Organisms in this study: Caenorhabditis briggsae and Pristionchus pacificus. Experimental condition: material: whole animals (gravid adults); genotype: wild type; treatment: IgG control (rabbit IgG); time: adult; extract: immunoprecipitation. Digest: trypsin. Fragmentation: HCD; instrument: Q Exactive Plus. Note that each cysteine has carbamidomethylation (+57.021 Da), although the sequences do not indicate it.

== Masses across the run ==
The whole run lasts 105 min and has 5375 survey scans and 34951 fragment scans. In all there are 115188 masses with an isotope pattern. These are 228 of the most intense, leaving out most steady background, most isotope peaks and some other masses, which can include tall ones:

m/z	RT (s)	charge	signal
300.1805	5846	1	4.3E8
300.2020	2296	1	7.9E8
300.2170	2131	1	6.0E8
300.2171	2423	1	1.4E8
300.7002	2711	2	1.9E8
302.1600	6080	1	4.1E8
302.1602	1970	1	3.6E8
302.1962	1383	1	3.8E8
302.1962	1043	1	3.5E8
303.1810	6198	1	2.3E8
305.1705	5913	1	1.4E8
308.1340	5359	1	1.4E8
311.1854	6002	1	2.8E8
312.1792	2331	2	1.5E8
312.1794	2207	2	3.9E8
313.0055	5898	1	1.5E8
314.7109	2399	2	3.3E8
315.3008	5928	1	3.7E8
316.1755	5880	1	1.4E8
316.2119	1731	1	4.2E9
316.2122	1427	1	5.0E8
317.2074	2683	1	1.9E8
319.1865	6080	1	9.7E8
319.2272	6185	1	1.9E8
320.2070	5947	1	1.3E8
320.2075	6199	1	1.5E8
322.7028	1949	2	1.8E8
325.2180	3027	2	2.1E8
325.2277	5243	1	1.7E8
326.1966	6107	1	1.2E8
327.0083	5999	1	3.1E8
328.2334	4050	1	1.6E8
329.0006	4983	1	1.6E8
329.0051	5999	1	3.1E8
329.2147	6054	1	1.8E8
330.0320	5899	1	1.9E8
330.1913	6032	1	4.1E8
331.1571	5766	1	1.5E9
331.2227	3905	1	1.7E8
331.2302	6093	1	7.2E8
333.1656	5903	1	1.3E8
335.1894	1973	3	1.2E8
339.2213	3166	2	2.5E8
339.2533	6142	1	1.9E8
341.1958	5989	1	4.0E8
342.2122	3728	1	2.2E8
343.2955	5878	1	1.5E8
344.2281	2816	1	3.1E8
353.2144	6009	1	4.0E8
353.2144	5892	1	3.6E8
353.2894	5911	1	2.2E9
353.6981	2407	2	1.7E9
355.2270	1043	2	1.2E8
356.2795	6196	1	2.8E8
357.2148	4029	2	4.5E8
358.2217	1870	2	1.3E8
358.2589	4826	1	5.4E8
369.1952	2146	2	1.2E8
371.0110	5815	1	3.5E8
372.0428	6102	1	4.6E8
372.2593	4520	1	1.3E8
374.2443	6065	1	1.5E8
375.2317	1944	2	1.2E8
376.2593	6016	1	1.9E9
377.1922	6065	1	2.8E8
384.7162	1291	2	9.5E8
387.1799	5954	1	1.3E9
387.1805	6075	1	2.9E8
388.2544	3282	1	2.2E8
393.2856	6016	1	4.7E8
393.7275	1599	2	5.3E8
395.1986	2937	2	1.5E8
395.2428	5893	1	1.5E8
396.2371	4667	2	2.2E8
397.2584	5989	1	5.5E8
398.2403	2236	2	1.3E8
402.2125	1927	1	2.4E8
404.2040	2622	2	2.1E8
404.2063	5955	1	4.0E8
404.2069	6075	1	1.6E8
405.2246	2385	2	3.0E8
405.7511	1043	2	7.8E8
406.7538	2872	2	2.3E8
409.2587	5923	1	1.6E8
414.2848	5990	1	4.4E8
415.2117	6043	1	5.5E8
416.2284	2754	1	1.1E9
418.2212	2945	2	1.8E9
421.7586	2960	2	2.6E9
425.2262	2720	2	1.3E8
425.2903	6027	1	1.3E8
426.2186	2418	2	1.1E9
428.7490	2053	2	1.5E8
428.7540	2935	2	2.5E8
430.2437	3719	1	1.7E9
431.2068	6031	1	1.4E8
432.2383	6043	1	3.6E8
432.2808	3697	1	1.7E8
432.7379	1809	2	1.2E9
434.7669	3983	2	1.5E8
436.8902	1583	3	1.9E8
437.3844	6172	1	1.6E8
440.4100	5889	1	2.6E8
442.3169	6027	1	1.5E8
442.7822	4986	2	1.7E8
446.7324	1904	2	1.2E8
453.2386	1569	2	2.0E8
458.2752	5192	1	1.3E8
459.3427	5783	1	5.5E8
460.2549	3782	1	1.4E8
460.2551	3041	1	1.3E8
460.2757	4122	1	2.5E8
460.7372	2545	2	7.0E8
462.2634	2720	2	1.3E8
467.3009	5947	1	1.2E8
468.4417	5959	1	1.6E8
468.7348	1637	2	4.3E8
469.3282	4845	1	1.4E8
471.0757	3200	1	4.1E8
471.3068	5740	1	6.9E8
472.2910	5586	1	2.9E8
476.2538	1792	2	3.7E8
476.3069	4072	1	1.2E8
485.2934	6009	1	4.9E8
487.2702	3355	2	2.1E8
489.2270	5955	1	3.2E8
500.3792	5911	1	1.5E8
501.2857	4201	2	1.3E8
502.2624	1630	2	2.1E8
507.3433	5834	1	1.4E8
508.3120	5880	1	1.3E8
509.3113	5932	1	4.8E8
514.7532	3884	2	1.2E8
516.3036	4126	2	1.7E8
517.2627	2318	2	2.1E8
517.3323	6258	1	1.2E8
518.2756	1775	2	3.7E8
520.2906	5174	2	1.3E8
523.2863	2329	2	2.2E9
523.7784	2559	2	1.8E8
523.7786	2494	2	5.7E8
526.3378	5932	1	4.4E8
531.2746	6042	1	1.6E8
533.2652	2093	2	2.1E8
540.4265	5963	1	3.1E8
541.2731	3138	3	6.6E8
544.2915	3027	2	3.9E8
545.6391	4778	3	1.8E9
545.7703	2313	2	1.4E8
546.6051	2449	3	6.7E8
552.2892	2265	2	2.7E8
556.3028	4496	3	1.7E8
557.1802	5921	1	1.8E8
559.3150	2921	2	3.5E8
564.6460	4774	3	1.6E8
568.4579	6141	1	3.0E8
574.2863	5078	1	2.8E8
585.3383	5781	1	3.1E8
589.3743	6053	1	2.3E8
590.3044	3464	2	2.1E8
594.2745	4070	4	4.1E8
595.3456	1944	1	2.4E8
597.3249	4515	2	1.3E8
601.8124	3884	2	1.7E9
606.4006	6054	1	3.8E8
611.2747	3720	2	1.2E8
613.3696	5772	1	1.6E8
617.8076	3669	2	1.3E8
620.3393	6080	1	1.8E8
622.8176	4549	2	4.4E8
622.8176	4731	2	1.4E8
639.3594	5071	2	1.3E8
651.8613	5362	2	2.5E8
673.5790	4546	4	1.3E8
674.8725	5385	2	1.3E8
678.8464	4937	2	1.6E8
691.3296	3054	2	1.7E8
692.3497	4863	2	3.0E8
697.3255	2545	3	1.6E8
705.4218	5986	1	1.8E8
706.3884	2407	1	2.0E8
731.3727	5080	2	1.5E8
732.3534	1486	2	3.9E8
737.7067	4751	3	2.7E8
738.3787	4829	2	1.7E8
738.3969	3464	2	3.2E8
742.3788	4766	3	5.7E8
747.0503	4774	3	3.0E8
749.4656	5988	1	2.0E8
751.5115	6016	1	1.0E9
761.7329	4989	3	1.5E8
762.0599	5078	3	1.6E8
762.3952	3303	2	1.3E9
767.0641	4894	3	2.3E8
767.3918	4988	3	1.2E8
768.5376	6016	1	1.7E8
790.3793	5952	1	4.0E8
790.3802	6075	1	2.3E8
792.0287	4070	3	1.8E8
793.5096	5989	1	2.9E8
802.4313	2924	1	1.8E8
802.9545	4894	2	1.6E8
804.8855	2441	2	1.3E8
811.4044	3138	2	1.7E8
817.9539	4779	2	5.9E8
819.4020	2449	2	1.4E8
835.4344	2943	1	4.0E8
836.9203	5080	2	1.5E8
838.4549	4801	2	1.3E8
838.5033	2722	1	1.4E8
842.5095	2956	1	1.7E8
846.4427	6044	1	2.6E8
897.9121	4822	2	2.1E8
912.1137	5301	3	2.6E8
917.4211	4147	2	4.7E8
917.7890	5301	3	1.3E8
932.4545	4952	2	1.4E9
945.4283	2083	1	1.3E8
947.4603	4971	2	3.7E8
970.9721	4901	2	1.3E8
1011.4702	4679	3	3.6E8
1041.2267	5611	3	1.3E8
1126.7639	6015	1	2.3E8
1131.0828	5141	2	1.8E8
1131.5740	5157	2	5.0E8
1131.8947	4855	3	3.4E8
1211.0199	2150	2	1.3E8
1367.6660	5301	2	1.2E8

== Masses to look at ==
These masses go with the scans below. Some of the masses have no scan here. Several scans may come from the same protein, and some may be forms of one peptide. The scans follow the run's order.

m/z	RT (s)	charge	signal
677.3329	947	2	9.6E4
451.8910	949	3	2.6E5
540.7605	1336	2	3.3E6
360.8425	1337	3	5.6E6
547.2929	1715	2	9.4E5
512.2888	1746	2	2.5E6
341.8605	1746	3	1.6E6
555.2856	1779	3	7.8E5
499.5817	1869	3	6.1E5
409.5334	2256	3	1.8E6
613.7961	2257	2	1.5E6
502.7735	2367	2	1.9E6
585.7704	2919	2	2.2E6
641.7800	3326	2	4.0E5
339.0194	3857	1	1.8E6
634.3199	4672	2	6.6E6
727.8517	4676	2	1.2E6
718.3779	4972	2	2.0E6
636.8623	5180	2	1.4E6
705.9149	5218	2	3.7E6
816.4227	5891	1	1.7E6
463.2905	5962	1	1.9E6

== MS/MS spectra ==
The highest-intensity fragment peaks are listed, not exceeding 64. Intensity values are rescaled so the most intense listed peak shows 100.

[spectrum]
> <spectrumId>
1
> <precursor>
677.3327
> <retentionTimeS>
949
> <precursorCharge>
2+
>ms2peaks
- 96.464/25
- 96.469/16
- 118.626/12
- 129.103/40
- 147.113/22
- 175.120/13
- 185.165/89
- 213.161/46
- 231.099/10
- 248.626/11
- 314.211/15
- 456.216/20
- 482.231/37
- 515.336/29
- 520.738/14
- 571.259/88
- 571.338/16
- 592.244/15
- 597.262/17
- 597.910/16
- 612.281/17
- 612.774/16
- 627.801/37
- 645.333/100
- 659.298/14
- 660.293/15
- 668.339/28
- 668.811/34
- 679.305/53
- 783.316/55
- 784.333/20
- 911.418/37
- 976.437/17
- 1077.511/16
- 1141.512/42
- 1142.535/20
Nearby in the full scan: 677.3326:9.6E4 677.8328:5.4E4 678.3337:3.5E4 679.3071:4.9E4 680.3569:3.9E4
Labelled peaks: [(147.113, "y1 +K"), (482.231, "y4 +SM[Oxidation]T"), (597.262, "y5 +D"), (783.316, "y7 +GE"), (911.418, "y8 +K"), (456.216, "y8^2+"), (520.738, "y9^2+ +E"), (1141.512, "y10 +T"), (571.259, "y10^2+"), (627.801, "y11^2+ +I"), (213.161, "b2 +VI"), (314.211, "b3 +T"), (129.103, "y1-18"), (1077.511, "y10-64"), (185.165, "a2"), (645.333, "parent-64^2+"), (668.339, "parent-18^2+"), (231.099, "internal TE")]
Best match: VITEKGEDSM[Oxidation]TK (99%)
From: RPN2_C domain-containing protein (WBGene00106961, A0A2A6D077, Pristionchus pacificus)

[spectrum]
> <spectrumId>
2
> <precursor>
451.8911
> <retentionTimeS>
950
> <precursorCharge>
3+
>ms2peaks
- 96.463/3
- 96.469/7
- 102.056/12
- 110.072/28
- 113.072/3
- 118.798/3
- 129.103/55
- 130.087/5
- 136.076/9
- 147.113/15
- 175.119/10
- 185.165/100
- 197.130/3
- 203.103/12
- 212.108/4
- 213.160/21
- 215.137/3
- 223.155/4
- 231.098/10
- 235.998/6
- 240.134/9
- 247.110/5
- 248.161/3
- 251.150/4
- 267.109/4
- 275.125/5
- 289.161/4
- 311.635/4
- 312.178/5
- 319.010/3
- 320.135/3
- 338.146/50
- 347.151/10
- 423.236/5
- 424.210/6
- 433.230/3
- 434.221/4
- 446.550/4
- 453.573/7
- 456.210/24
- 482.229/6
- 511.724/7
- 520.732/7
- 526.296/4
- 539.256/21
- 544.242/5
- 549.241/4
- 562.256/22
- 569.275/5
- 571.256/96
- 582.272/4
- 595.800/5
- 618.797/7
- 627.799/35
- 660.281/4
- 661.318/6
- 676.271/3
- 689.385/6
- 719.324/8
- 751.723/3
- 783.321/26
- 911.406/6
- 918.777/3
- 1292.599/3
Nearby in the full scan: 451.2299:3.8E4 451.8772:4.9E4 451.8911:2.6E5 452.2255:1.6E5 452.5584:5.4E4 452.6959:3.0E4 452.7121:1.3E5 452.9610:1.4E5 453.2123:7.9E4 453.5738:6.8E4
Same neutral mass as scan 1, in a different charge state and at about the same time. Shared peaks include scan 1's y1, y4, y7, y8, y8^2+, y9^2+, y10^2+ and y11^2+.
Labelled peaks: [(147.113, "y1 +K"), (248.161, "y2 +T"), (482.229, "y4 +SM[Oxidation]"), (783.321, "y7 +GED"), (911.406, "y8 +K"), (456.210, "y8^2+"), (520.732, "y9^2+ +E"), (571.256, "y10^2+ +T"), (627.799, "y11^2+ +I"), (213.160, "b2 +VI"), (129.103, "y1-18"), (130.087, "y1-17"), (719.324, "y7-64"), (424.210, "y8-64^2+"), (511.724, "y9-18^2+"), (539.256, "y10-64^2+"), (562.256, "y10-18^2+"), (595.800, "y11-64^2+"), (618.797, "y11-18^2+"), (185.165, "a2"), (203.103, "internal TE-28"), (231.098, "internal TE"), (102.056, "immonium E")]
Best match: VITEKGEDSM[Oxidation]TK (99%)
From: RPN2_C domain-containing protein (WBGene00106961, A0A2A6D077, Pristionchus pacificus)

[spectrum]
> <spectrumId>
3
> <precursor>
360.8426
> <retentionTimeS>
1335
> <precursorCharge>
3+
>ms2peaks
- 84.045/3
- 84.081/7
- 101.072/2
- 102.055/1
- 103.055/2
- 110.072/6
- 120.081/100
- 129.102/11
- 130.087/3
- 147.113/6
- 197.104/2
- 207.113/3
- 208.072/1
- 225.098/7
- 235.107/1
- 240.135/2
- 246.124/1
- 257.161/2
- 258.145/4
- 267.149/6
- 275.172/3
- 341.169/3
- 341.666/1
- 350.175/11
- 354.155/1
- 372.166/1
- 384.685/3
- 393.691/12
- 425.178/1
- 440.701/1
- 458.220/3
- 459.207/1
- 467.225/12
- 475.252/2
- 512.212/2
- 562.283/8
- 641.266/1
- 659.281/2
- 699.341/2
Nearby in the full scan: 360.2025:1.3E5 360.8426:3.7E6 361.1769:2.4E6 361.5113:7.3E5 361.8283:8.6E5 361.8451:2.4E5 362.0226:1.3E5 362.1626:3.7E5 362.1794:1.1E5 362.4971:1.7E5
Labelled peaks: [(147.113, "y1 +K"), (275.172, "y2 +Q"), (475.252, "y4 +AE"), (562.283, "y5 +S"), (699.341, "y6 +H"), (350.175, "y6^2+"), (393.691, "y7^2+ +S"), (467.225, "y8^2+ +F"), (129.102, "y1-18"), (130.087, "y1-17"), (257.161, "y2-18"), (258.145, "y2-17"), (458.220, "y4-17"), (341.169, "y6-18^2+"), (341.666, "y6-17^2+"), (384.685, "y7-18^2+"), (267.149, "a2"), (197.104, "internal SH-28"), (207.113, "internal FS-28"), (225.098, "internal SH"), (235.107, "internal FS"), (354.155, "internal FSH-18"), (372.166, "internal FSH"), (425.178, "internal HSAE"), (84.045, "immonium E-18"), (84.081, "immonium K-17"), (101.072, "immonium Q"), (102.055, "immonium E"), (110.072, "immonium H"), (120.081, "immonium F")]
Best match: FFSHSAEQK (99%)
From: Large ribosomal subunit protein P1 (WBGene00112026, A0A2A6BUJ0, Pristionchus pacificus)

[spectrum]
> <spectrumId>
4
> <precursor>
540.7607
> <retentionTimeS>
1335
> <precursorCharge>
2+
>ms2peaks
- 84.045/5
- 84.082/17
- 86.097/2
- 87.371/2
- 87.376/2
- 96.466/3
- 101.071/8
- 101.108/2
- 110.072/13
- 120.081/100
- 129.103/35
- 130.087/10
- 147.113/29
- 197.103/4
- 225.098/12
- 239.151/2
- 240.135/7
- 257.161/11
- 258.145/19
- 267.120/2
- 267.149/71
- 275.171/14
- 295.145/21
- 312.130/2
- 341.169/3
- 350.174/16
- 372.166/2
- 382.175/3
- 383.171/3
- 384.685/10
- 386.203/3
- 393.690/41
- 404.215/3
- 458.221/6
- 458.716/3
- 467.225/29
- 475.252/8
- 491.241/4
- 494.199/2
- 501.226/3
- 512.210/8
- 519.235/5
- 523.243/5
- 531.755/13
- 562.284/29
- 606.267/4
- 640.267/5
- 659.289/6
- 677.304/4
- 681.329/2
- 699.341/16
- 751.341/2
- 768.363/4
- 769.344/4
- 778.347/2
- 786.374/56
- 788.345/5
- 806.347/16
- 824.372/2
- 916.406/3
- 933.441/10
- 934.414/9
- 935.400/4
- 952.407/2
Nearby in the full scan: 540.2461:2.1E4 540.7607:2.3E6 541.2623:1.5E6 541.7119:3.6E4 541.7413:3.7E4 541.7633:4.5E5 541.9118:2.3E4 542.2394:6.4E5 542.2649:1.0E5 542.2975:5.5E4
Same neutral mass as scan 3, in a different charge state and at about the same time. Shared peaks include that scan's y1, y2, y4, y5, y6, y6^2+, y7^2+ and y8^2+.
Labelled peaks: [(147.113, "y1 +K"), (275.171, "y2 +Q"), (404.215, "y3 +E"), (475.252, "y4 +A"), (562.284, "y5 +S"), (699.341, "y6 +H"), (350.174, "y6^2+"), (786.374, "y7 +S"), (393.690, "y7^2+"), (933.441, "y8 +F"), (467.225, "y8^2+"), (295.145, "b2 +FF"), (382.175, "b3 +S"), (519.235, "b4 +H"), (606.267, "b5 +S"), (677.304, "b6 +A"), (806.347, "b7 +E"), (934.414, "b8 +Q"), (129.103, "y1-18"), (130.087, "y1-17"), (257.161, "y2-18"), (258.145, "y2-17"), (386.203, "y3-18"), (458.221, "y4-17"), (681.329, "y6-18"), (341.169, "y6-18^2+"), (768.363, "y7-18"), (769.344, "y7-17"), (384.685, "y7-18^2+"), (458.716, "y8-17^2+"), (501.226, "b4-18"), (659.289, "b6-18"), (267.149, "a2"), (491.241, "a4"), (778.347, "a7"), (531.755, "parent-18^2+"), (197.103, "internal SH-28"), (225.098, "internal SH"), (312.130, "internal SHS"), (372.166, "internal FSH"), (383.171, "internal SHSA"), (84.045, "immonium E-18"), (84.082, "immonium K-17"), (101.071, "immonium Q"), (101.108, "immonium K"), (110.072, "immonium H"), (120.081, "immonium F")]
Best match: FFSHSAEQK (99%)
From: Large ribosomal subunit protein P1 (WBGene00112026, A0A2A6BUJ0, Pristionchus pacificus)

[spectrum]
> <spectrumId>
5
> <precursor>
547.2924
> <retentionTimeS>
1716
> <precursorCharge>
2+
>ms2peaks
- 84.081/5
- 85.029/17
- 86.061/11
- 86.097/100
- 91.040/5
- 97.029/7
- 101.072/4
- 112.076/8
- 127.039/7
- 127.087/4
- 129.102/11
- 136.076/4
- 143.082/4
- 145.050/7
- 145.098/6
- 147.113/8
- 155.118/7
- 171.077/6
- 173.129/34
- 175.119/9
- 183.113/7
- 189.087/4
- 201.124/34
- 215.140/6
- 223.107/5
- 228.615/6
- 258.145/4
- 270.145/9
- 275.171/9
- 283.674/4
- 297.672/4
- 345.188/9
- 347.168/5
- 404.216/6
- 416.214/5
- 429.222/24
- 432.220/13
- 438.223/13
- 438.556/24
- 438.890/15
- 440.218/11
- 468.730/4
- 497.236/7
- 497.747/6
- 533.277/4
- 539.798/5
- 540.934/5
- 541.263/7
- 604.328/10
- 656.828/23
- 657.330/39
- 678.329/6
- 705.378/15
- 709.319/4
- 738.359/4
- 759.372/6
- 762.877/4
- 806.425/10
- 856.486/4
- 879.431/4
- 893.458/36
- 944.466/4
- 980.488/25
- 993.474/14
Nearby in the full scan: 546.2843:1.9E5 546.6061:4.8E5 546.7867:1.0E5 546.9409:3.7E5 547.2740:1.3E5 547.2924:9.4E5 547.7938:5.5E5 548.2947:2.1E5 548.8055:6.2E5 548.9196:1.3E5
Labelled peaks: [(147.113, "y1 +K"), (275.171, "y2 +Q"), (404.216, "y3 +E"), (604.328, "y5 +SI"), (705.378, "y6 +T"), (806.425, "y7 +T"), (893.458, "y8 +S"), (980.488, "y9 +S"), (201.124, "b2 +LS"), (129.102, "y1-18"), (258.145, "y2-17"), (438.223, "y8-18^2+"), (183.113, "b2-18"), (270.145, "b3-18"), (173.129, "a2"), (171.077, "internal ST-18"), (189.087, "internal ST"), (84.081, "immonium K-17"), (86.097, "immonium L/I"), (101.072, "immonium Q")]
Best match: LSSTTSIEQK (99%)
From: Unc-59 (WBGene00115601, A0A2A6BKR7, Pristionchus pacificus)

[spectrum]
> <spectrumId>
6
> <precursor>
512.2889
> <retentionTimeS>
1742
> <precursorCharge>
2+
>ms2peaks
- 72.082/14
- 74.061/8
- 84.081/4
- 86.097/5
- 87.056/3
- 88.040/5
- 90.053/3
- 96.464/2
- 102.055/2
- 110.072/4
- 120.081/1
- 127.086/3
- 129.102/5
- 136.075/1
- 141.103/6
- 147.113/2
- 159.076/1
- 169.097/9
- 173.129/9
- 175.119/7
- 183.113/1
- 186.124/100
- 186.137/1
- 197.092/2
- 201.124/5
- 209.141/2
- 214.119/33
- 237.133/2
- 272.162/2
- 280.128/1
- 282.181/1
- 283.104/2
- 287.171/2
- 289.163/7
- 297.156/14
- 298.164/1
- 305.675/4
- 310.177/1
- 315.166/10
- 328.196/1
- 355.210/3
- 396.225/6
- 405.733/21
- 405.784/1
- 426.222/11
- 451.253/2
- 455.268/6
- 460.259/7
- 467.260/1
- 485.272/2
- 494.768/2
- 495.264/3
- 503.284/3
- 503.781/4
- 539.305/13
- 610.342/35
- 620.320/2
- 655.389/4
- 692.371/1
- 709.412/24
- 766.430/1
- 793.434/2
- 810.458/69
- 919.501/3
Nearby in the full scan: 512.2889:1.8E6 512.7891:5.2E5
Labelled peaks: [(175.119, "y1 +R"), (289.163, "y2 +N"), (426.222, "y3 +H"), (539.305, "y4 +L"), (610.342, "y5 +A"), (305.675, "y5^2+"), (709.412, "y6 +V"), (355.210, "y6^2+"), (810.458, "y7 +T"), (405.733, "y7^2+"), (455.268, "y8^2+ +V"), (214.119, "b2 +NV"), (315.166, "b3 +T"), (485.272, "b5 +VA"), (793.434, "y7-17"), (197.092, "b2-17"), (297.156, "b3-18"), (396.225, "b4-18"), (467.260, "b5-18"), (87.056, "a1"), (186.124, "a2"), (287.171, "a3"), (503.284, "parent-18^2+"), (503.781, "parent-17^2+"), (173.129, "internal VT-28"), (183.113, "internal VT-18"), (201.124, "internal VT"), (272.162, "internal TVA"), (72.082, "immonium V"), (74.061, "immonium T"), (86.097, "immonium L/I"), (110.072, "immonium H")]
Best match: NVTVALHNR (99%)
From: RPN2_C domain-containing protein (WBGene00106961, A0A2A6D077, Pristionchus pacificus)

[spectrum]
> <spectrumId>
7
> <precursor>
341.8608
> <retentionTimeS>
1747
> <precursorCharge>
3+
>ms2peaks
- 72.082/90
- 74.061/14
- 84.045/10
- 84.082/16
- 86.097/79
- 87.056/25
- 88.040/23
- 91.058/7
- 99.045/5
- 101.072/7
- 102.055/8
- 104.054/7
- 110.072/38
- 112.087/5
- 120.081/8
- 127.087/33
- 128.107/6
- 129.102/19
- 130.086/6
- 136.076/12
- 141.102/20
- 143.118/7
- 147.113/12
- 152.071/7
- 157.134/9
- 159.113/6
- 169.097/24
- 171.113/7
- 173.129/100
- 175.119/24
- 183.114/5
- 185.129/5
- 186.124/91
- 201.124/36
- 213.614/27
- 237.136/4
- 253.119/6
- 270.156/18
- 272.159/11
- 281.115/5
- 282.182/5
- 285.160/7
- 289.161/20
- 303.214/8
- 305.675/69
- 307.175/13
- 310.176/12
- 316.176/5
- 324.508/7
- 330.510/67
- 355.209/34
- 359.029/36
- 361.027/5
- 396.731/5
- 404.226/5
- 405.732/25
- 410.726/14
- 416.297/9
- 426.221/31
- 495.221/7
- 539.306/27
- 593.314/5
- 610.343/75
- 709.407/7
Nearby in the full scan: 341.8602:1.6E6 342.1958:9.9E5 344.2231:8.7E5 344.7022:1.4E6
The same neutral mass as scan 6, in a different charge state and at about the same time. The peaks in common include that scan's y2, y3, y4, y5, y5^2+, y6, y6^2+ and y7^2+.
Labelled peaks: [(175.119, "y1 +R"), (289.161, "y2 +N"), (426.221, "y3 +H"), (213.614, "y3^2+"), (539.306, "y4 +L"), (270.156, "y4^2+"), (610.343, "y5 +A"), (305.675, "y5^2+"), (709.407, "y6 +V"), (355.209, "y6^2+"), (405.732, "y7^2+ +T"), (593.314, "y5-17"), (396.731, "y7-18^2+"), (87.056, "a1"), (186.124, "a2"), (143.118, "internal VA-28"), (157.134, "internal AL-28"), (171.113, "internal VA"), (173.129, "internal VT-28"), (183.114, "internal VT-18"), (185.129, "internal AL"), (201.124, "internal VT"), (272.159, "internal TVA"), (72.082, "immonium V"), (74.061, "immonium T"), (86.097, "immonium L/I"), (110.072, "immonium H"), (112.087, "immonium R-17")]
Best match: NVTVALHNR (99%)
From: RPN2_C domain-containing protein (WBGene00106961, A0A2A6D077, Pristionchus pacificus)

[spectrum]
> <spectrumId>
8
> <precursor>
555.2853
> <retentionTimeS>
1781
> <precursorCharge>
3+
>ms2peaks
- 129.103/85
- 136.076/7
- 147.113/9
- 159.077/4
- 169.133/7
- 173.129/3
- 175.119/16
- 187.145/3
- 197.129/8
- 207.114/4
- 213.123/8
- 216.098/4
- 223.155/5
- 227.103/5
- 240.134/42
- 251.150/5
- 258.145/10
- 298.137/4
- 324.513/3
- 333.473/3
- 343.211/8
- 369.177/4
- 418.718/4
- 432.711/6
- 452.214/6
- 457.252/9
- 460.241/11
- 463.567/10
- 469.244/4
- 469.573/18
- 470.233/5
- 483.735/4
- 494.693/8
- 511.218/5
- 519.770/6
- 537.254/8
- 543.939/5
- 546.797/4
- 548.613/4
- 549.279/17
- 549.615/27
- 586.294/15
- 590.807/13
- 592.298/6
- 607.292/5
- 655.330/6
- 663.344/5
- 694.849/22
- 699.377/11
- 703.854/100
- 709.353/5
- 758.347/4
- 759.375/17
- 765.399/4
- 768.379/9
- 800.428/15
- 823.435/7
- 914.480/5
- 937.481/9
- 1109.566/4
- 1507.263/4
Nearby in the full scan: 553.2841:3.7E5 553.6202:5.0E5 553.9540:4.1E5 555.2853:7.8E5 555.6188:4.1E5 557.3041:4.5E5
Labelled peaks: [(175.119, "y1 +R"), (343.211, "y3 +PA"), (457.252, "y4 +N"), (586.294, "y5 +E"), (699.377, "y6 +I"), (800.428, "y7 +T"), (937.481, "y8 +H"), (469.244, "y8^2+"), (519.770, "y9^2+ +T"), (1109.566, "y10 +A"), (590.807, "y11^2+ +A"), (655.330, "y12^2+ +E"), (703.854, "y13^2+ +P"), (469.573, "y13^3+"), (768.379, "y14^2+ +E"), (258.145, "b2 +KE"), (432.711, "b8^2+"), (460.241, "y8-18^2+"), (694.849, "y13-18^2+"), (759.375, "y14-18^2+"), (240.134, "b2-18"), (709.353, "b7-18"), (549.279, "parent-18^3+"), (549.615, "parent-17^3+"), (227.103, "internal EP"), (369.177, "internal PEAA")]
Best match: KEPEAATHTIENPAR (99%)
From: RPN2_C domain-containing protein (WBGene00106961, A0A2A6D077, Pristionchus pacificus)

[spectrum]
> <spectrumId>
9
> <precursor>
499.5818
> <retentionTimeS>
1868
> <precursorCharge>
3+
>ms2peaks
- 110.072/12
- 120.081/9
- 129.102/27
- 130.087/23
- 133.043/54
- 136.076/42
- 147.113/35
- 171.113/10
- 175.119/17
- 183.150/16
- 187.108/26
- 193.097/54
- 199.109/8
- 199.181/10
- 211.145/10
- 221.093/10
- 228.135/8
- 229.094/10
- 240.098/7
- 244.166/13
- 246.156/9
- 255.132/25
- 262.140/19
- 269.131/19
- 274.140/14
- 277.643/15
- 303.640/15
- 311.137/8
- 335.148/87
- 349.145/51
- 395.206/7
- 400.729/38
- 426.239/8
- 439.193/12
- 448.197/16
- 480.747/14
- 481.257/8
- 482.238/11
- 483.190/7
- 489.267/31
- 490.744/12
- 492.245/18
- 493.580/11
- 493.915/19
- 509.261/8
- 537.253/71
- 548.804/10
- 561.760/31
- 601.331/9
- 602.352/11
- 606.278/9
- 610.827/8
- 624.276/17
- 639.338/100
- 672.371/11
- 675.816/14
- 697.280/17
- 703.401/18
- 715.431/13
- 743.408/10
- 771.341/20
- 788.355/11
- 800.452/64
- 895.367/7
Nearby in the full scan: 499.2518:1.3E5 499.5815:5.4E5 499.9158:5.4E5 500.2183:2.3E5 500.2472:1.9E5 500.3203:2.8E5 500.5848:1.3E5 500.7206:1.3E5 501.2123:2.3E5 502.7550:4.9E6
Labelled peaks: [(147.113, "y1 +K"), (262.140, "y2 +D"), (489.267, "y4 +NI"), (602.352, "y5 +I"), (703.401, "y6 +T"), (800.452, "y7 +P"), (400.729, "y7^2+"), (480.747, "y8^2+ +C"), (537.253, "b4"), (269.131, "b4^2+"), (697.280, "b5 +C"), (349.145, "b5^2+"), (448.197, "b7^2+ +PT"), (561.760, "b9^2+ +IN"), (675.816, "b11^2+ +ID"), (129.102, "y1-18"), (130.087, "y1-17"), (439.193, "b7-18^2+"), (509.261, "a4"), (493.580, "parent-18^3+"), (426.239, "internal PTIN"), (110.072, "immonium H"), (133.043, "immonium C(cam)"), (493.915, "parent-18^3+ M+1")]
Best match: NREHCPTINIDK (99%)
From: Large ribosomal subunit protein P1 (WBGene00112026, A0A2A6BUJ0, Pristionchus pacificus)

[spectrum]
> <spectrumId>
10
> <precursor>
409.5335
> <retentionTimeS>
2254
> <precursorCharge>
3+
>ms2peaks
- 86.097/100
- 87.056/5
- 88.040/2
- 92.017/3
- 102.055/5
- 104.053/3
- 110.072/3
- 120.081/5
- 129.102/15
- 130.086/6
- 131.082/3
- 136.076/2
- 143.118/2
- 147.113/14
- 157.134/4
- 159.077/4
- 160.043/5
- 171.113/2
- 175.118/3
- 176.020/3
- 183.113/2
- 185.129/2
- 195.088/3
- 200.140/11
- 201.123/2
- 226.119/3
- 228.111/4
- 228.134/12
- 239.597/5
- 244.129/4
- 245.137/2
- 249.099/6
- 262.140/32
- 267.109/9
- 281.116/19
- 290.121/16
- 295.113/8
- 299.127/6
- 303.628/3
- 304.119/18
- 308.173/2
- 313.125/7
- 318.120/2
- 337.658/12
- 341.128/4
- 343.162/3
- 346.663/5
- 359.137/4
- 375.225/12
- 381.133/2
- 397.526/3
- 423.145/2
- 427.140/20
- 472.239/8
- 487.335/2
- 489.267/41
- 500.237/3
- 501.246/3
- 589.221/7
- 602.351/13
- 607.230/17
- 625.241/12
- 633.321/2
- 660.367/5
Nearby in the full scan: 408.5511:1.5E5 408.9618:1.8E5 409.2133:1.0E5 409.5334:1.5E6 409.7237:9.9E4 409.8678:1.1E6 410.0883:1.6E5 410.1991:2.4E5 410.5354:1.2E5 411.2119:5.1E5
Against scan 9, this peptide measures about 270.14 Da lighter. Recurring here: that scan's y1, y2, y4 and y5. Shifted by that mass, divided by the ion's charge: that scan's b4 to 267.109 (b2 here), b5 to 427.140 (b3 here), b7^2+ to 313.125 (b5^2+ here).
Labelled peaks: [(147.113, "y1 +K"), (262.140, "y2 +D"), (375.225, "y3 +I"), (489.267, "y4 +N"), (245.137, "y4^2+"), (602.351, "y5 +I"), (267.109, "b2 +EH"), (427.140, "b3 +C"), (625.241, "b5 +PT"), (313.125, "b5^2+"), (129.102, "y1-18"), (130.086, "y1-17"), (244.129, "y2-18"), (472.239, "y4-17"), (249.099, "b2-18"), (607.230, "b5-18"), (304.119, "b5-18^2+"), (102.055, "a1"), (200.140, "internal IN-28"), (228.134, "internal IN"), (341.128, "internal CPT-18"), (343.162, "internal NID"), (359.137, "internal CPT"), (86.097, "immonium L/I"), (87.056, "immonium N"), (88.040, "immonium D"), (110.072, "immonium H")]
Best match: EHCPTINIDK (99%)
From: Large ribosomal subunit protein P1 (WBGene00112026, A0A2A6BUJ0, Pristionchus pacificus)

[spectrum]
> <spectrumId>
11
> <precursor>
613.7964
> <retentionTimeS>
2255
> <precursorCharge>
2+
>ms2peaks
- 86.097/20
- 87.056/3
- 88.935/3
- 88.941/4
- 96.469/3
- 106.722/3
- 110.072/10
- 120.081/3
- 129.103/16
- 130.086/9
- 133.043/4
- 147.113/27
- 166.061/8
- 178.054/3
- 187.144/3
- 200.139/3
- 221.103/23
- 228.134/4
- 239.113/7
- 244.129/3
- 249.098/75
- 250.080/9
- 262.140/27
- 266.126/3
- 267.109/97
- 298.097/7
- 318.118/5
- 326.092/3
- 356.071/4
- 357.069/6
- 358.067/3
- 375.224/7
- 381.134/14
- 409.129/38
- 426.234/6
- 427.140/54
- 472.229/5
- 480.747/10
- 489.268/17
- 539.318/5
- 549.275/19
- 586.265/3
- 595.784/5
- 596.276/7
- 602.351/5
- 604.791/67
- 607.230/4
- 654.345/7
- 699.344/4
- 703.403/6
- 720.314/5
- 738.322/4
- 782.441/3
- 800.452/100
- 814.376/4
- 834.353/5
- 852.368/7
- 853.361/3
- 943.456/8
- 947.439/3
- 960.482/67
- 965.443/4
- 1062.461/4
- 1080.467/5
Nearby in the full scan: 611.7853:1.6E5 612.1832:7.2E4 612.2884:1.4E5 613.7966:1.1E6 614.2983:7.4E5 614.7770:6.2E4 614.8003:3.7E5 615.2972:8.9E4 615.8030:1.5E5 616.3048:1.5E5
Same neutral mass as scan 10, in a different charge state and at about the same time. The peaks in common include scan 10's b2, b3, y1, y2, y3, y4 and y5.
Labelled peaks: [(147.113, "y1 +K"), (262.140, "y2 +D"), (375.224, "y3 +I"), (489.268, "y4 +N"), (602.351, "y5 +I"), (703.403, "y6 +T"), (800.452, "y7 +P"), (960.482, "y8 +C"), (480.747, "y8^2+"), (549.275, "y9^2+ +H"), (267.109, "b2 +EH"), (427.140, "b3 +C"), (738.322, "b6 +PTI"), (852.368, "b7 +N"), (965.443, "b8 +I"), (129.103, "y1-18"), (130.086, "y1-17"), (244.129, "y2-18"), (782.441, "y7-18"), (943.456, "y8-17"), (472.229, "y8-17^2+"), (249.098, "b2-18"), (409.129, "b3-18"), (607.230, "b5-18"), (720.314, "b6-18"), (834.353, "b7-18"), (947.439, "b8-18"), (1062.461, "b9-18"), (239.113, "a2"), (604.791, "parent-18^2+"), (200.139, "internal IN-28"), (228.134, "internal IN"), (298.097, "internal HC"), (426.234, "internal PTIN"), (539.318, "internal PTINI"), (654.345, "internal PTINID"), (86.097, "immonium L/I"), (87.056, "immonium N"), (110.072, "immonium H"), (133.043, "immonium C(cam)")]
Best match: EHCPTINIDK (99%)
From: Large ribosomal subunit protein P1 (WBGene00112026, A0A2A6BUJ0, Pristionchus pacificus)

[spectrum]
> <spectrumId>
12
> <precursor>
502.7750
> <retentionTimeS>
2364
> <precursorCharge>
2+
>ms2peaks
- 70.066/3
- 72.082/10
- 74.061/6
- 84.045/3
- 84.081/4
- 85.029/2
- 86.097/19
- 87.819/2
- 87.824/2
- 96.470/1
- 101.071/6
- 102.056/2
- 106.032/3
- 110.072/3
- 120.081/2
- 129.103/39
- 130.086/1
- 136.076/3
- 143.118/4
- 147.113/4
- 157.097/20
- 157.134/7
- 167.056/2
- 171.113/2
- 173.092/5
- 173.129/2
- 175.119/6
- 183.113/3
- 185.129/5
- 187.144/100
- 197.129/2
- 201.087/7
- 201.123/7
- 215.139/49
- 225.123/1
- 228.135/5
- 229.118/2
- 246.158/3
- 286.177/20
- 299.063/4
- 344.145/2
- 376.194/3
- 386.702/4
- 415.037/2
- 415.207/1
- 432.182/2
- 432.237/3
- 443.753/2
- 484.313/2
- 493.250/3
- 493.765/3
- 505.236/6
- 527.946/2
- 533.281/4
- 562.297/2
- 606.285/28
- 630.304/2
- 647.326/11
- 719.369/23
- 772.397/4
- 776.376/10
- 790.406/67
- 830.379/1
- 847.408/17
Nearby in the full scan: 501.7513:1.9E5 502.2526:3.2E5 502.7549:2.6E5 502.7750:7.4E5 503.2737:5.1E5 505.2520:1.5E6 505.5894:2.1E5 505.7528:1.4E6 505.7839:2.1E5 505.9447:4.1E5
Labelled peaks: [(175.119, "y1 +R"), (376.194, "y3 +NS"), (505.236, "y4 +E"), (606.285, "y5 +T"), (719.369, "y6 +L"), (790.406, "y7 +A"), (215.139, "b2 +TL"), (286.177, "b3 +A"), (772.397, "y7-18"), (386.702, "y7-18^2+"), (197.129, "b2-18"), (74.061, "a1"), (187.144, "a2"), (493.765, "parent-18^2+"), (157.134, "internal LA-28"), (185.129, "internal LA"), (84.045, "immonium E-18"), (86.097, "immonium L/I"), (102.056, "immonium E")]
Best match: TLALTENSR (99%)
From: RPN2_C domain-containing protein (WBGene00106961, A0A2A6D077, Pristionchus pacificus)
Further peaks fit a co-eluting peptide: GVAENTWAR (2+), giving b2 157.097, b3 228.135, y2 246.158, y3 432.237, y4 533.281, y5 647.326, y7 847.408

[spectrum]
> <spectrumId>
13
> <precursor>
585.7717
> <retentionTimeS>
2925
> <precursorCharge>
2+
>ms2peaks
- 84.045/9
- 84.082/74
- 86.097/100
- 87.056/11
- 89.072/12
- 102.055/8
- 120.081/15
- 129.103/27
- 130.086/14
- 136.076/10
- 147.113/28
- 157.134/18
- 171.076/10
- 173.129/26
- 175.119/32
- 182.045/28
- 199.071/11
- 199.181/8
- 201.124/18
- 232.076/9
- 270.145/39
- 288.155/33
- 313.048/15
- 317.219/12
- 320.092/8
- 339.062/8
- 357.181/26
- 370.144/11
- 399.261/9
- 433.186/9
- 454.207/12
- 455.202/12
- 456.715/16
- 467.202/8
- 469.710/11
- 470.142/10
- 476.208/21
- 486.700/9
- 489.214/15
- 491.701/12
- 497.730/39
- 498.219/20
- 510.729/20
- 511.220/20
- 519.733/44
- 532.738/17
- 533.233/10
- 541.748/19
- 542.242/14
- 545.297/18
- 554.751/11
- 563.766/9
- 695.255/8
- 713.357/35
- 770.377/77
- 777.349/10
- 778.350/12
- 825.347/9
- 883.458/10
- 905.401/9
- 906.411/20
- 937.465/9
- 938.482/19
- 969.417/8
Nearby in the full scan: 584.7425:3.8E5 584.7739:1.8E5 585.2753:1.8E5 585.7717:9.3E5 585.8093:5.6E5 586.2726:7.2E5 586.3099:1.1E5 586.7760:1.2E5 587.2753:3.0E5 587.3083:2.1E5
Labelled peaks: no ion series assigned
Best match: unidentified

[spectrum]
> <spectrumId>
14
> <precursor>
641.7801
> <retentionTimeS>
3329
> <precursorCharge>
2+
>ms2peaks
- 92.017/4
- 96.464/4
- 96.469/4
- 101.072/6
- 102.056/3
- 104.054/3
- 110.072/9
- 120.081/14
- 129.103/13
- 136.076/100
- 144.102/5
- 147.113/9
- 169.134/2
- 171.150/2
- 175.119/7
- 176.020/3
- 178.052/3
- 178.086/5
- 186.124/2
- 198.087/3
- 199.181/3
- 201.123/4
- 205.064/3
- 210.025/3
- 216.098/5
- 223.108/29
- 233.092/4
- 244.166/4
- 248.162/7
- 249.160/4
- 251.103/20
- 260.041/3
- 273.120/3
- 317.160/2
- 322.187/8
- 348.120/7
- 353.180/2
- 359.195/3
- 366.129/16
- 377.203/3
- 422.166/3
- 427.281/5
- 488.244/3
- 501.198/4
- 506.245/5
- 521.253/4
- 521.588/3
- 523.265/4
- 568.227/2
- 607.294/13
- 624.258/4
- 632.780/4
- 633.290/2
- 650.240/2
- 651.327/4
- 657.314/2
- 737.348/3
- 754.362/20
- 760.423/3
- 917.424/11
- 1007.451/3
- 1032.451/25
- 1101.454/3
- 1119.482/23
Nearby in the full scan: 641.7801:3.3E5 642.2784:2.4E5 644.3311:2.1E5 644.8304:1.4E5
Labelled peaks: [(147.113, "y1 +K"), (248.162, "y2 +T"), (377.203, "y3 +E"), (506.245, "y4 +E"), (607.294, "y5 +T"), (754.362, "y6 +F"), (917.424, "y7 +Y"), (1032.451, "y8 +D"), (1119.482, "y9 +S"), (251.103, "b2 +YS"), (366.129, "b3 +D"), (129.103, "y1-18"), (359.195, "y3-18"), (233.092, "b2-18"), (348.120, "b3-18"), (223.108, "a2"), (102.056, "immonium E"), (120.081, "immonium F"), (136.076, "immonium Y")]
Best match: YSDYFTEETK (99%)
From: Unc-59 (WBGene00115601, A0A2A6BKR7, Pristionchus pacificus)

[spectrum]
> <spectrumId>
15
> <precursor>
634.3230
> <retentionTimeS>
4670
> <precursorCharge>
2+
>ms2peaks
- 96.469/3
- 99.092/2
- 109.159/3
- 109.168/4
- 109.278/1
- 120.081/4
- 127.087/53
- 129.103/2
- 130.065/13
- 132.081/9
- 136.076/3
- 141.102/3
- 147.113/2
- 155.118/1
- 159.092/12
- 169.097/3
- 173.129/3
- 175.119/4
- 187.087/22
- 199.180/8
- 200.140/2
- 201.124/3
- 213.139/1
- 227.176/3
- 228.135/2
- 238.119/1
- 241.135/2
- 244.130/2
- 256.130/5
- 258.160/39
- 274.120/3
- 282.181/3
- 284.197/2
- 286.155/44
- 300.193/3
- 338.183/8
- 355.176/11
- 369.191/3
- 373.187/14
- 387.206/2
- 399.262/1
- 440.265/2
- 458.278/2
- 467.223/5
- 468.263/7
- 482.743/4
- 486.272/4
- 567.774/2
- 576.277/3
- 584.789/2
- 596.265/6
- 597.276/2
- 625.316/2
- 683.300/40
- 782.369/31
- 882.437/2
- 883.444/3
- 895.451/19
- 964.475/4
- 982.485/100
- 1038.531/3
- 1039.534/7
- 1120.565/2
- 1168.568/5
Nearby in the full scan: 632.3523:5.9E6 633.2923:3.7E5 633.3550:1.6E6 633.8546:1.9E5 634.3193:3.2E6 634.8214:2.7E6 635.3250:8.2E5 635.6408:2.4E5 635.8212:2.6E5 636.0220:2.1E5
Labelled peaks: [(175.119, "y1 +R"), (338.183, "y2 +Y"), (467.223, "y3 +E"), (596.265, "y4 +E"), (683.300, "y5 +S"), (782.369, "y6 +V"), (895.451, "y7 +L"), (982.485, "y8 +S"), (1168.568, "y9 +W"), (584.789, "y9^2+"), (286.155, "b2 +VW"), (373.187, "b3 +S"), (486.272, "b4 +L"), (964.475, "y8-18"), (482.743, "y8-18^2+"), (576.277, "y9-17^2+"), (355.176, "b3-18"), (468.263, "b4-18"), (258.160, "a2"), (458.278, "a4"), (625.316, "parent-18^2+"), (173.129, "internal SL-28"), (201.124, "internal SL"), (274.120, "internal WS"), (282.181, "internal SLV-18"), (300.193, "internal SLV"), (369.191, "internal WSL-18"), (387.206, "internal WSL"), (136.076, "immonium Y"), (159.092, "immonium W")]
Best match: VWSLVSEEYR (99%)
From: Large ribosomal subunit protein P1 (WBGene00112026, A0A2A6BUJ0, Pristionchus pacificus)

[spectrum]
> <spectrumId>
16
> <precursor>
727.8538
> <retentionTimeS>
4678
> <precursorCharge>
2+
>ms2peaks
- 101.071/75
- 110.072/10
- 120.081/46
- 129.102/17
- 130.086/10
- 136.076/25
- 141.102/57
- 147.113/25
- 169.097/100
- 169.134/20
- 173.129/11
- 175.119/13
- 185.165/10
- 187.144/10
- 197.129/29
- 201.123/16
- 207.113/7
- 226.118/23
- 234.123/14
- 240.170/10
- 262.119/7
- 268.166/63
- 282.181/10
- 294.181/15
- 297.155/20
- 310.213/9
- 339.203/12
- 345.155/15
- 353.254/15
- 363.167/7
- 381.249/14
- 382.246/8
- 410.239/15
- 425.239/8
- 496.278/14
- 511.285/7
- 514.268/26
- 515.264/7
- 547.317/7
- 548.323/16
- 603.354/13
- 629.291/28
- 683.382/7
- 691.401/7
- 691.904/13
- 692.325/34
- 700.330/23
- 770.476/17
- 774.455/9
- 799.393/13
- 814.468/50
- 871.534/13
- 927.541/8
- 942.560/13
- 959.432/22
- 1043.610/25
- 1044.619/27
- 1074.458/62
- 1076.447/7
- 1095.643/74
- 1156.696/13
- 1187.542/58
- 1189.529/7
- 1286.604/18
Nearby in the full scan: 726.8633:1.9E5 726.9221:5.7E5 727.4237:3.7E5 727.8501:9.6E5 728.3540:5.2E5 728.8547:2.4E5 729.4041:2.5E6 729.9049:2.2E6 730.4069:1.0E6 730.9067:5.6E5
Labelled peaks: [(147.113, "y1 +K"), (294.181, "y2 +F"), (514.268, "y4 +GY"), (629.291, "y5 +N[Deamidated]"), (700.330, "y6 +A"), (799.393, "y7 +V"), (959.432, "y8 +C"), (1074.458, "y9 +D"), (1187.542, "y10 +I"), (1286.604, "y11 +V"), (169.097, "b2 +AP"), (268.166, "b3 +V"), (381.249, "b4 +I"), (496.278, "b5 +D"), (129.102, "y1-18"), (130.086, "y1-17"), (141.102, "a2"), (240.170, "a3"), (353.254, "a4"), (169.134, "internal PV-28"), (197.129, "internal PV"), (310.213, "internal PVI"), (425.239, "internal PVID"), (120.081, "immonium F"), (136.076, "immonium Y")]
Best match: APVIDCVAN[Deamidated]GYFK (99%)
From: Large ribosomal subunit protein P1 (WBGene00112026, A0A2A6BUJ0, Pristionchus pacificus)

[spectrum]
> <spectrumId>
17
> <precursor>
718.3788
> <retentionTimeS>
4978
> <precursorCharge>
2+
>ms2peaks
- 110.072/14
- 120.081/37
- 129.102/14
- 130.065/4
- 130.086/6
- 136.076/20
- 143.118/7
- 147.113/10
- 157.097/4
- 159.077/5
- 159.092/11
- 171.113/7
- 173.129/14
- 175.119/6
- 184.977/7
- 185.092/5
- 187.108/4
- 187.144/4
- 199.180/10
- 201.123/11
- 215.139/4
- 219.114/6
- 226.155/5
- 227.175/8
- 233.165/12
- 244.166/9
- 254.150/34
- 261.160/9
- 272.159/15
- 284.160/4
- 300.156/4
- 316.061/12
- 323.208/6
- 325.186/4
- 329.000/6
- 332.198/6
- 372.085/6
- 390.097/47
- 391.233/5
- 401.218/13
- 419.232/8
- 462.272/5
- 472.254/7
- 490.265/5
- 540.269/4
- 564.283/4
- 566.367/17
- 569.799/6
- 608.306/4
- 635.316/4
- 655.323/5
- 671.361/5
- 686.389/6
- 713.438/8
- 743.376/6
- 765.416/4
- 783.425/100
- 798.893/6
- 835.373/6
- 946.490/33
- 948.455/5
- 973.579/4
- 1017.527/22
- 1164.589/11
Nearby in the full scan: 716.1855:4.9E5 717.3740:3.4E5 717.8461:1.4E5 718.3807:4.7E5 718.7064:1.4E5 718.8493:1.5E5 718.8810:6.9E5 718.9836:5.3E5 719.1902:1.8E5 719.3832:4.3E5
Labelled peaks: [(147.113, "y1 +K"), (783.425, "y7"), (946.490, "y8 +Y"), (1017.527, "y9 +A"), (1164.589, "y10 +F"), (159.077, "b2 +AS"), (272.159, "b3 +L"), (419.232, "b4 +F"), (490.265, "b5 +A"), (129.102, "y1-18"), (130.086, "y1-17"), (765.416, "y7-18"), (254.150, "b3-18"), (401.218, "b4-18"), (472.254, "b5-18"), (635.316, "b6-18"), (244.166, "a3"), (391.233, "a4"), (462.272, "a5"), (173.129, "internal SL-28"), (201.123, "internal SL"), (219.114, "internal FA"), (233.165, "internal LF-28"), (261.160, "internal LF"), (332.198, "internal LFA"), (540.269, "internal PALEE"), (120.081, "immonium F"), (136.076, "immonium Y")]
Best match: ASLFAYPPALEEK (99%)
From: RPN2_C domain-containing protein (WBGene00106961, A0A2A6D077, Pristionchus pacificus)

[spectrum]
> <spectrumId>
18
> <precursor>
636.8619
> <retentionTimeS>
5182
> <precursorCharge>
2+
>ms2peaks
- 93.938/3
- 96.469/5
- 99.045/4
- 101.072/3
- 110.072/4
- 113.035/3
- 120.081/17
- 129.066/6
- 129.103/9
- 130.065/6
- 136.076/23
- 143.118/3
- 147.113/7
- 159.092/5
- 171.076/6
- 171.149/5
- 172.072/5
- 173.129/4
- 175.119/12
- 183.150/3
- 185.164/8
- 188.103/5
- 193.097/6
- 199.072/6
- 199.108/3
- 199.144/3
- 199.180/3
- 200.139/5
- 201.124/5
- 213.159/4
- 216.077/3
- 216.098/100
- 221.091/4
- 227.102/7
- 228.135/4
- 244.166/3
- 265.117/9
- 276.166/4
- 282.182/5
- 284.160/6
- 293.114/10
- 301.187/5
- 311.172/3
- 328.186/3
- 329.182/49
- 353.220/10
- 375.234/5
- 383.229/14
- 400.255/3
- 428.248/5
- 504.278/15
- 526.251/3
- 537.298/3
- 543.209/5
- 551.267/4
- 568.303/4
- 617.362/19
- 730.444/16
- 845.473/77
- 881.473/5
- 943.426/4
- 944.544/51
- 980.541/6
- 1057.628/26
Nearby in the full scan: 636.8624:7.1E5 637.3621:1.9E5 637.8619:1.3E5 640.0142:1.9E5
Labelled peaks: [(175.119, "y1 +R"), (276.166, "y2 +T"), (375.234, "y3 +V"), (504.278, "y4 +E"), (617.362, "y5 +I"), (730.444, "y6 +L"), (845.473, "y7 +D"), (944.544, "y8 +V"), (1057.628, "y9 +L"), (216.098, "b2 +TN"), (329.182, "b3 +L"), (428.248, "b4 +V"), (199.072, "b2-17"), (311.172, "b3-18"), (526.251, "b5-17"), (980.541, "b9-17"), (188.103, "a2"), (301.187, "a3"), (400.255, "a4"), (173.129, "internal VT-28"), (185.164, "internal LV-28"), (200.139, "internal NL-28"), (201.124, "internal VT"), (213.159, "internal LV"), (228.135, "internal NL"), (328.186, "internal LVD")]
Best match: TNLVDLIEVTR (99%)
From: Unc-59 (WBGene00115601, A0A2A6BKR7, Pristionchus pacificus)

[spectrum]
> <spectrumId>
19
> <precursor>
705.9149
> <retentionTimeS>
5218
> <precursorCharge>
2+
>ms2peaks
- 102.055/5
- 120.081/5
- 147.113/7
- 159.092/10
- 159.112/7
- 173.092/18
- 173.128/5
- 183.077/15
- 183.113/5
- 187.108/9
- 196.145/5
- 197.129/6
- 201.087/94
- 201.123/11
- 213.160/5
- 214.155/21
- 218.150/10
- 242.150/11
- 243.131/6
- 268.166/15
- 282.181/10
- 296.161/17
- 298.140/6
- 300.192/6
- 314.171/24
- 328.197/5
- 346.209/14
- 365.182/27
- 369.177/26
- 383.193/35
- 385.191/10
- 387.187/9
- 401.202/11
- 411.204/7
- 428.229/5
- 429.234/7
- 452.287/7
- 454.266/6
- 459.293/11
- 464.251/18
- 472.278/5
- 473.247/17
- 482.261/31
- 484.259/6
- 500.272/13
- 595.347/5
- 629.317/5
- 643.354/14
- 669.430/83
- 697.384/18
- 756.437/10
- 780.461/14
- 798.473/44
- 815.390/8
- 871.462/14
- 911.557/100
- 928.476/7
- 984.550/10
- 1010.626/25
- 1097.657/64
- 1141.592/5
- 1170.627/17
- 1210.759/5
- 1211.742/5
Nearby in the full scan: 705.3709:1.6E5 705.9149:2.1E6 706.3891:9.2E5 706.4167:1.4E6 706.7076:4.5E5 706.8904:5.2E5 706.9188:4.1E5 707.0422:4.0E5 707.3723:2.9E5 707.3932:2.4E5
Labelled peaks: [(147.113, "y1 +K"), (218.150, "y2 +A"), (346.209, "y3 +Q"), (459.293, "y4 +L"), (669.430, "y6 +PL"), (798.473, "y7 +E"), (911.557, "y8 +L"), (1010.626, "y9 +V"), (1097.657, "y10 +S"), (201.087, "b2 +EA"), (314.171, "b3 +I"), (401.202, "b4 +S"), (500.272, "b5 +V"), (201.123, "y2-17"), (328.197, "y3-18"), (780.461, "y7-18"), (183.077, "b2-18"), (296.161, "b3-18"), (383.193, "b4-18"), (482.261, "b5-18"), (595.347, "b6-18"), (102.055, "a1"), (173.092, "a2"), (472.278, "a5"), (159.112, "internal SV-28"), (187.108, "internal SV"), (213.160, "internal VL"), (214.155, "internal LQ-28"), (242.150, "internal LQ"), (282.181, "internal ISV-18"), (300.192, "internal ISV"), (429.234, "internal SVLE"), (452.287, "internal PLLQ")]
Best match: EAISVLEPLLQAK (99%)
From: RPN2_C domain-containing protein (WBGene00106961, A0A2A6D077, Pristionchus pacificus)

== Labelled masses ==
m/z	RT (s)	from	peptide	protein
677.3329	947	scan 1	VITEKGEDSM[Oxidation]TK	RPN2_C domain-containing protein (A0A2A6D077)
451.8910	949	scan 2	VITEKGEDSM[Oxidation]TK	RPN2_C domain-containing protein (A0A2A6D077)
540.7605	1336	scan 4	FFSHSAEQK	Large ribosomal subunit protein P1 (A0A2A6BUJ0)
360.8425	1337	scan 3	FFSHSAEQK	Large ribosomal subunit protein P1 (A0A2A6BUJ0)
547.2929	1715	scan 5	LSSTTSIEQK	Unc-59 (A0A2A6BKR7)
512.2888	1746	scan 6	NVTVALHNR	RPN2_C domain-containing protein (A0A2A6D077)
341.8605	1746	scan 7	NVTVALHNR	RPN2_C domain-containing protein (A0A2A6D077)
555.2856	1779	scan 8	KEPEAATHTIENPAR	RPN2_C domain-containing protein (A0A2A6D077)
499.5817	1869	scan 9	NREHCPTINIDK	Large ribosomal subunit protein P1 (A0A2A6BUJ0)
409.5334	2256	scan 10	EHCPTINIDK	Large ribosomal subunit protein P1 (A0A2A6BUJ0)
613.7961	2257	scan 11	EHCPTINIDK	Large ribosomal subunit protein P1 (A0A2A6BUJ0)
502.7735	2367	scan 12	TLALTENSR	RPN2_C domain-containing protein (A0A2A6D077)
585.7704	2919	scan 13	unknown	-
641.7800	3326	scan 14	YSDYFTEETK	Unc-59 (A0A2A6BKR7)
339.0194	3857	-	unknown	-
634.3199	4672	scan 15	VWSLVSEEYR	Large ribosomal subunit protein P1 (A0A2A6BUJ0)
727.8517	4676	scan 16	APVIDCVAN[Deamidated]GYFK	Large ribosomal subunit protein P1 (A0A2A6BUJ0)
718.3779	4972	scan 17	ASLFAYPPALEEK	RPN2_C domain-containing protein (A0A2A6D077)
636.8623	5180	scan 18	TNLVDLIEVTR	Unc-59 (A0A2A6BKR7)
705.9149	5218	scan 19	EAISVLEPLLQAK	RPN2_C domain-containing protein (A0A2A6D077)
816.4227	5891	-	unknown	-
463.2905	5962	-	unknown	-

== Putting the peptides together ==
- Scans 1, 2, 6, 7, 8, 12, 17 and 19: 6 peptides of RPN2_C domain-containing protein (WBGene00106961, A0A2A6D077, Pristionchus pacificus). These scans cover residues 51-63, 100-111, 127-135, 192-204, 258-272 and 280-288 of its 346 residues.
- Scans 3, 4, 9, 10, 11, 15 and 16: 5 peptides of Large ribosomal subunit protein P1 (WBGene00112026, A0A2A6BUJ0, Pristionchus pacificus). These scans cover residues 66-87, 97-109 and 127-135 of its 255 residues.
- Scans 5, 14 and 18: 3 peptides of Unc-59 (WBGene00115601, A0A2A6BKR7, Pristionchus pacificus). These scans cover residues 131-140, 182-191 and 337-347 of its 501 residues.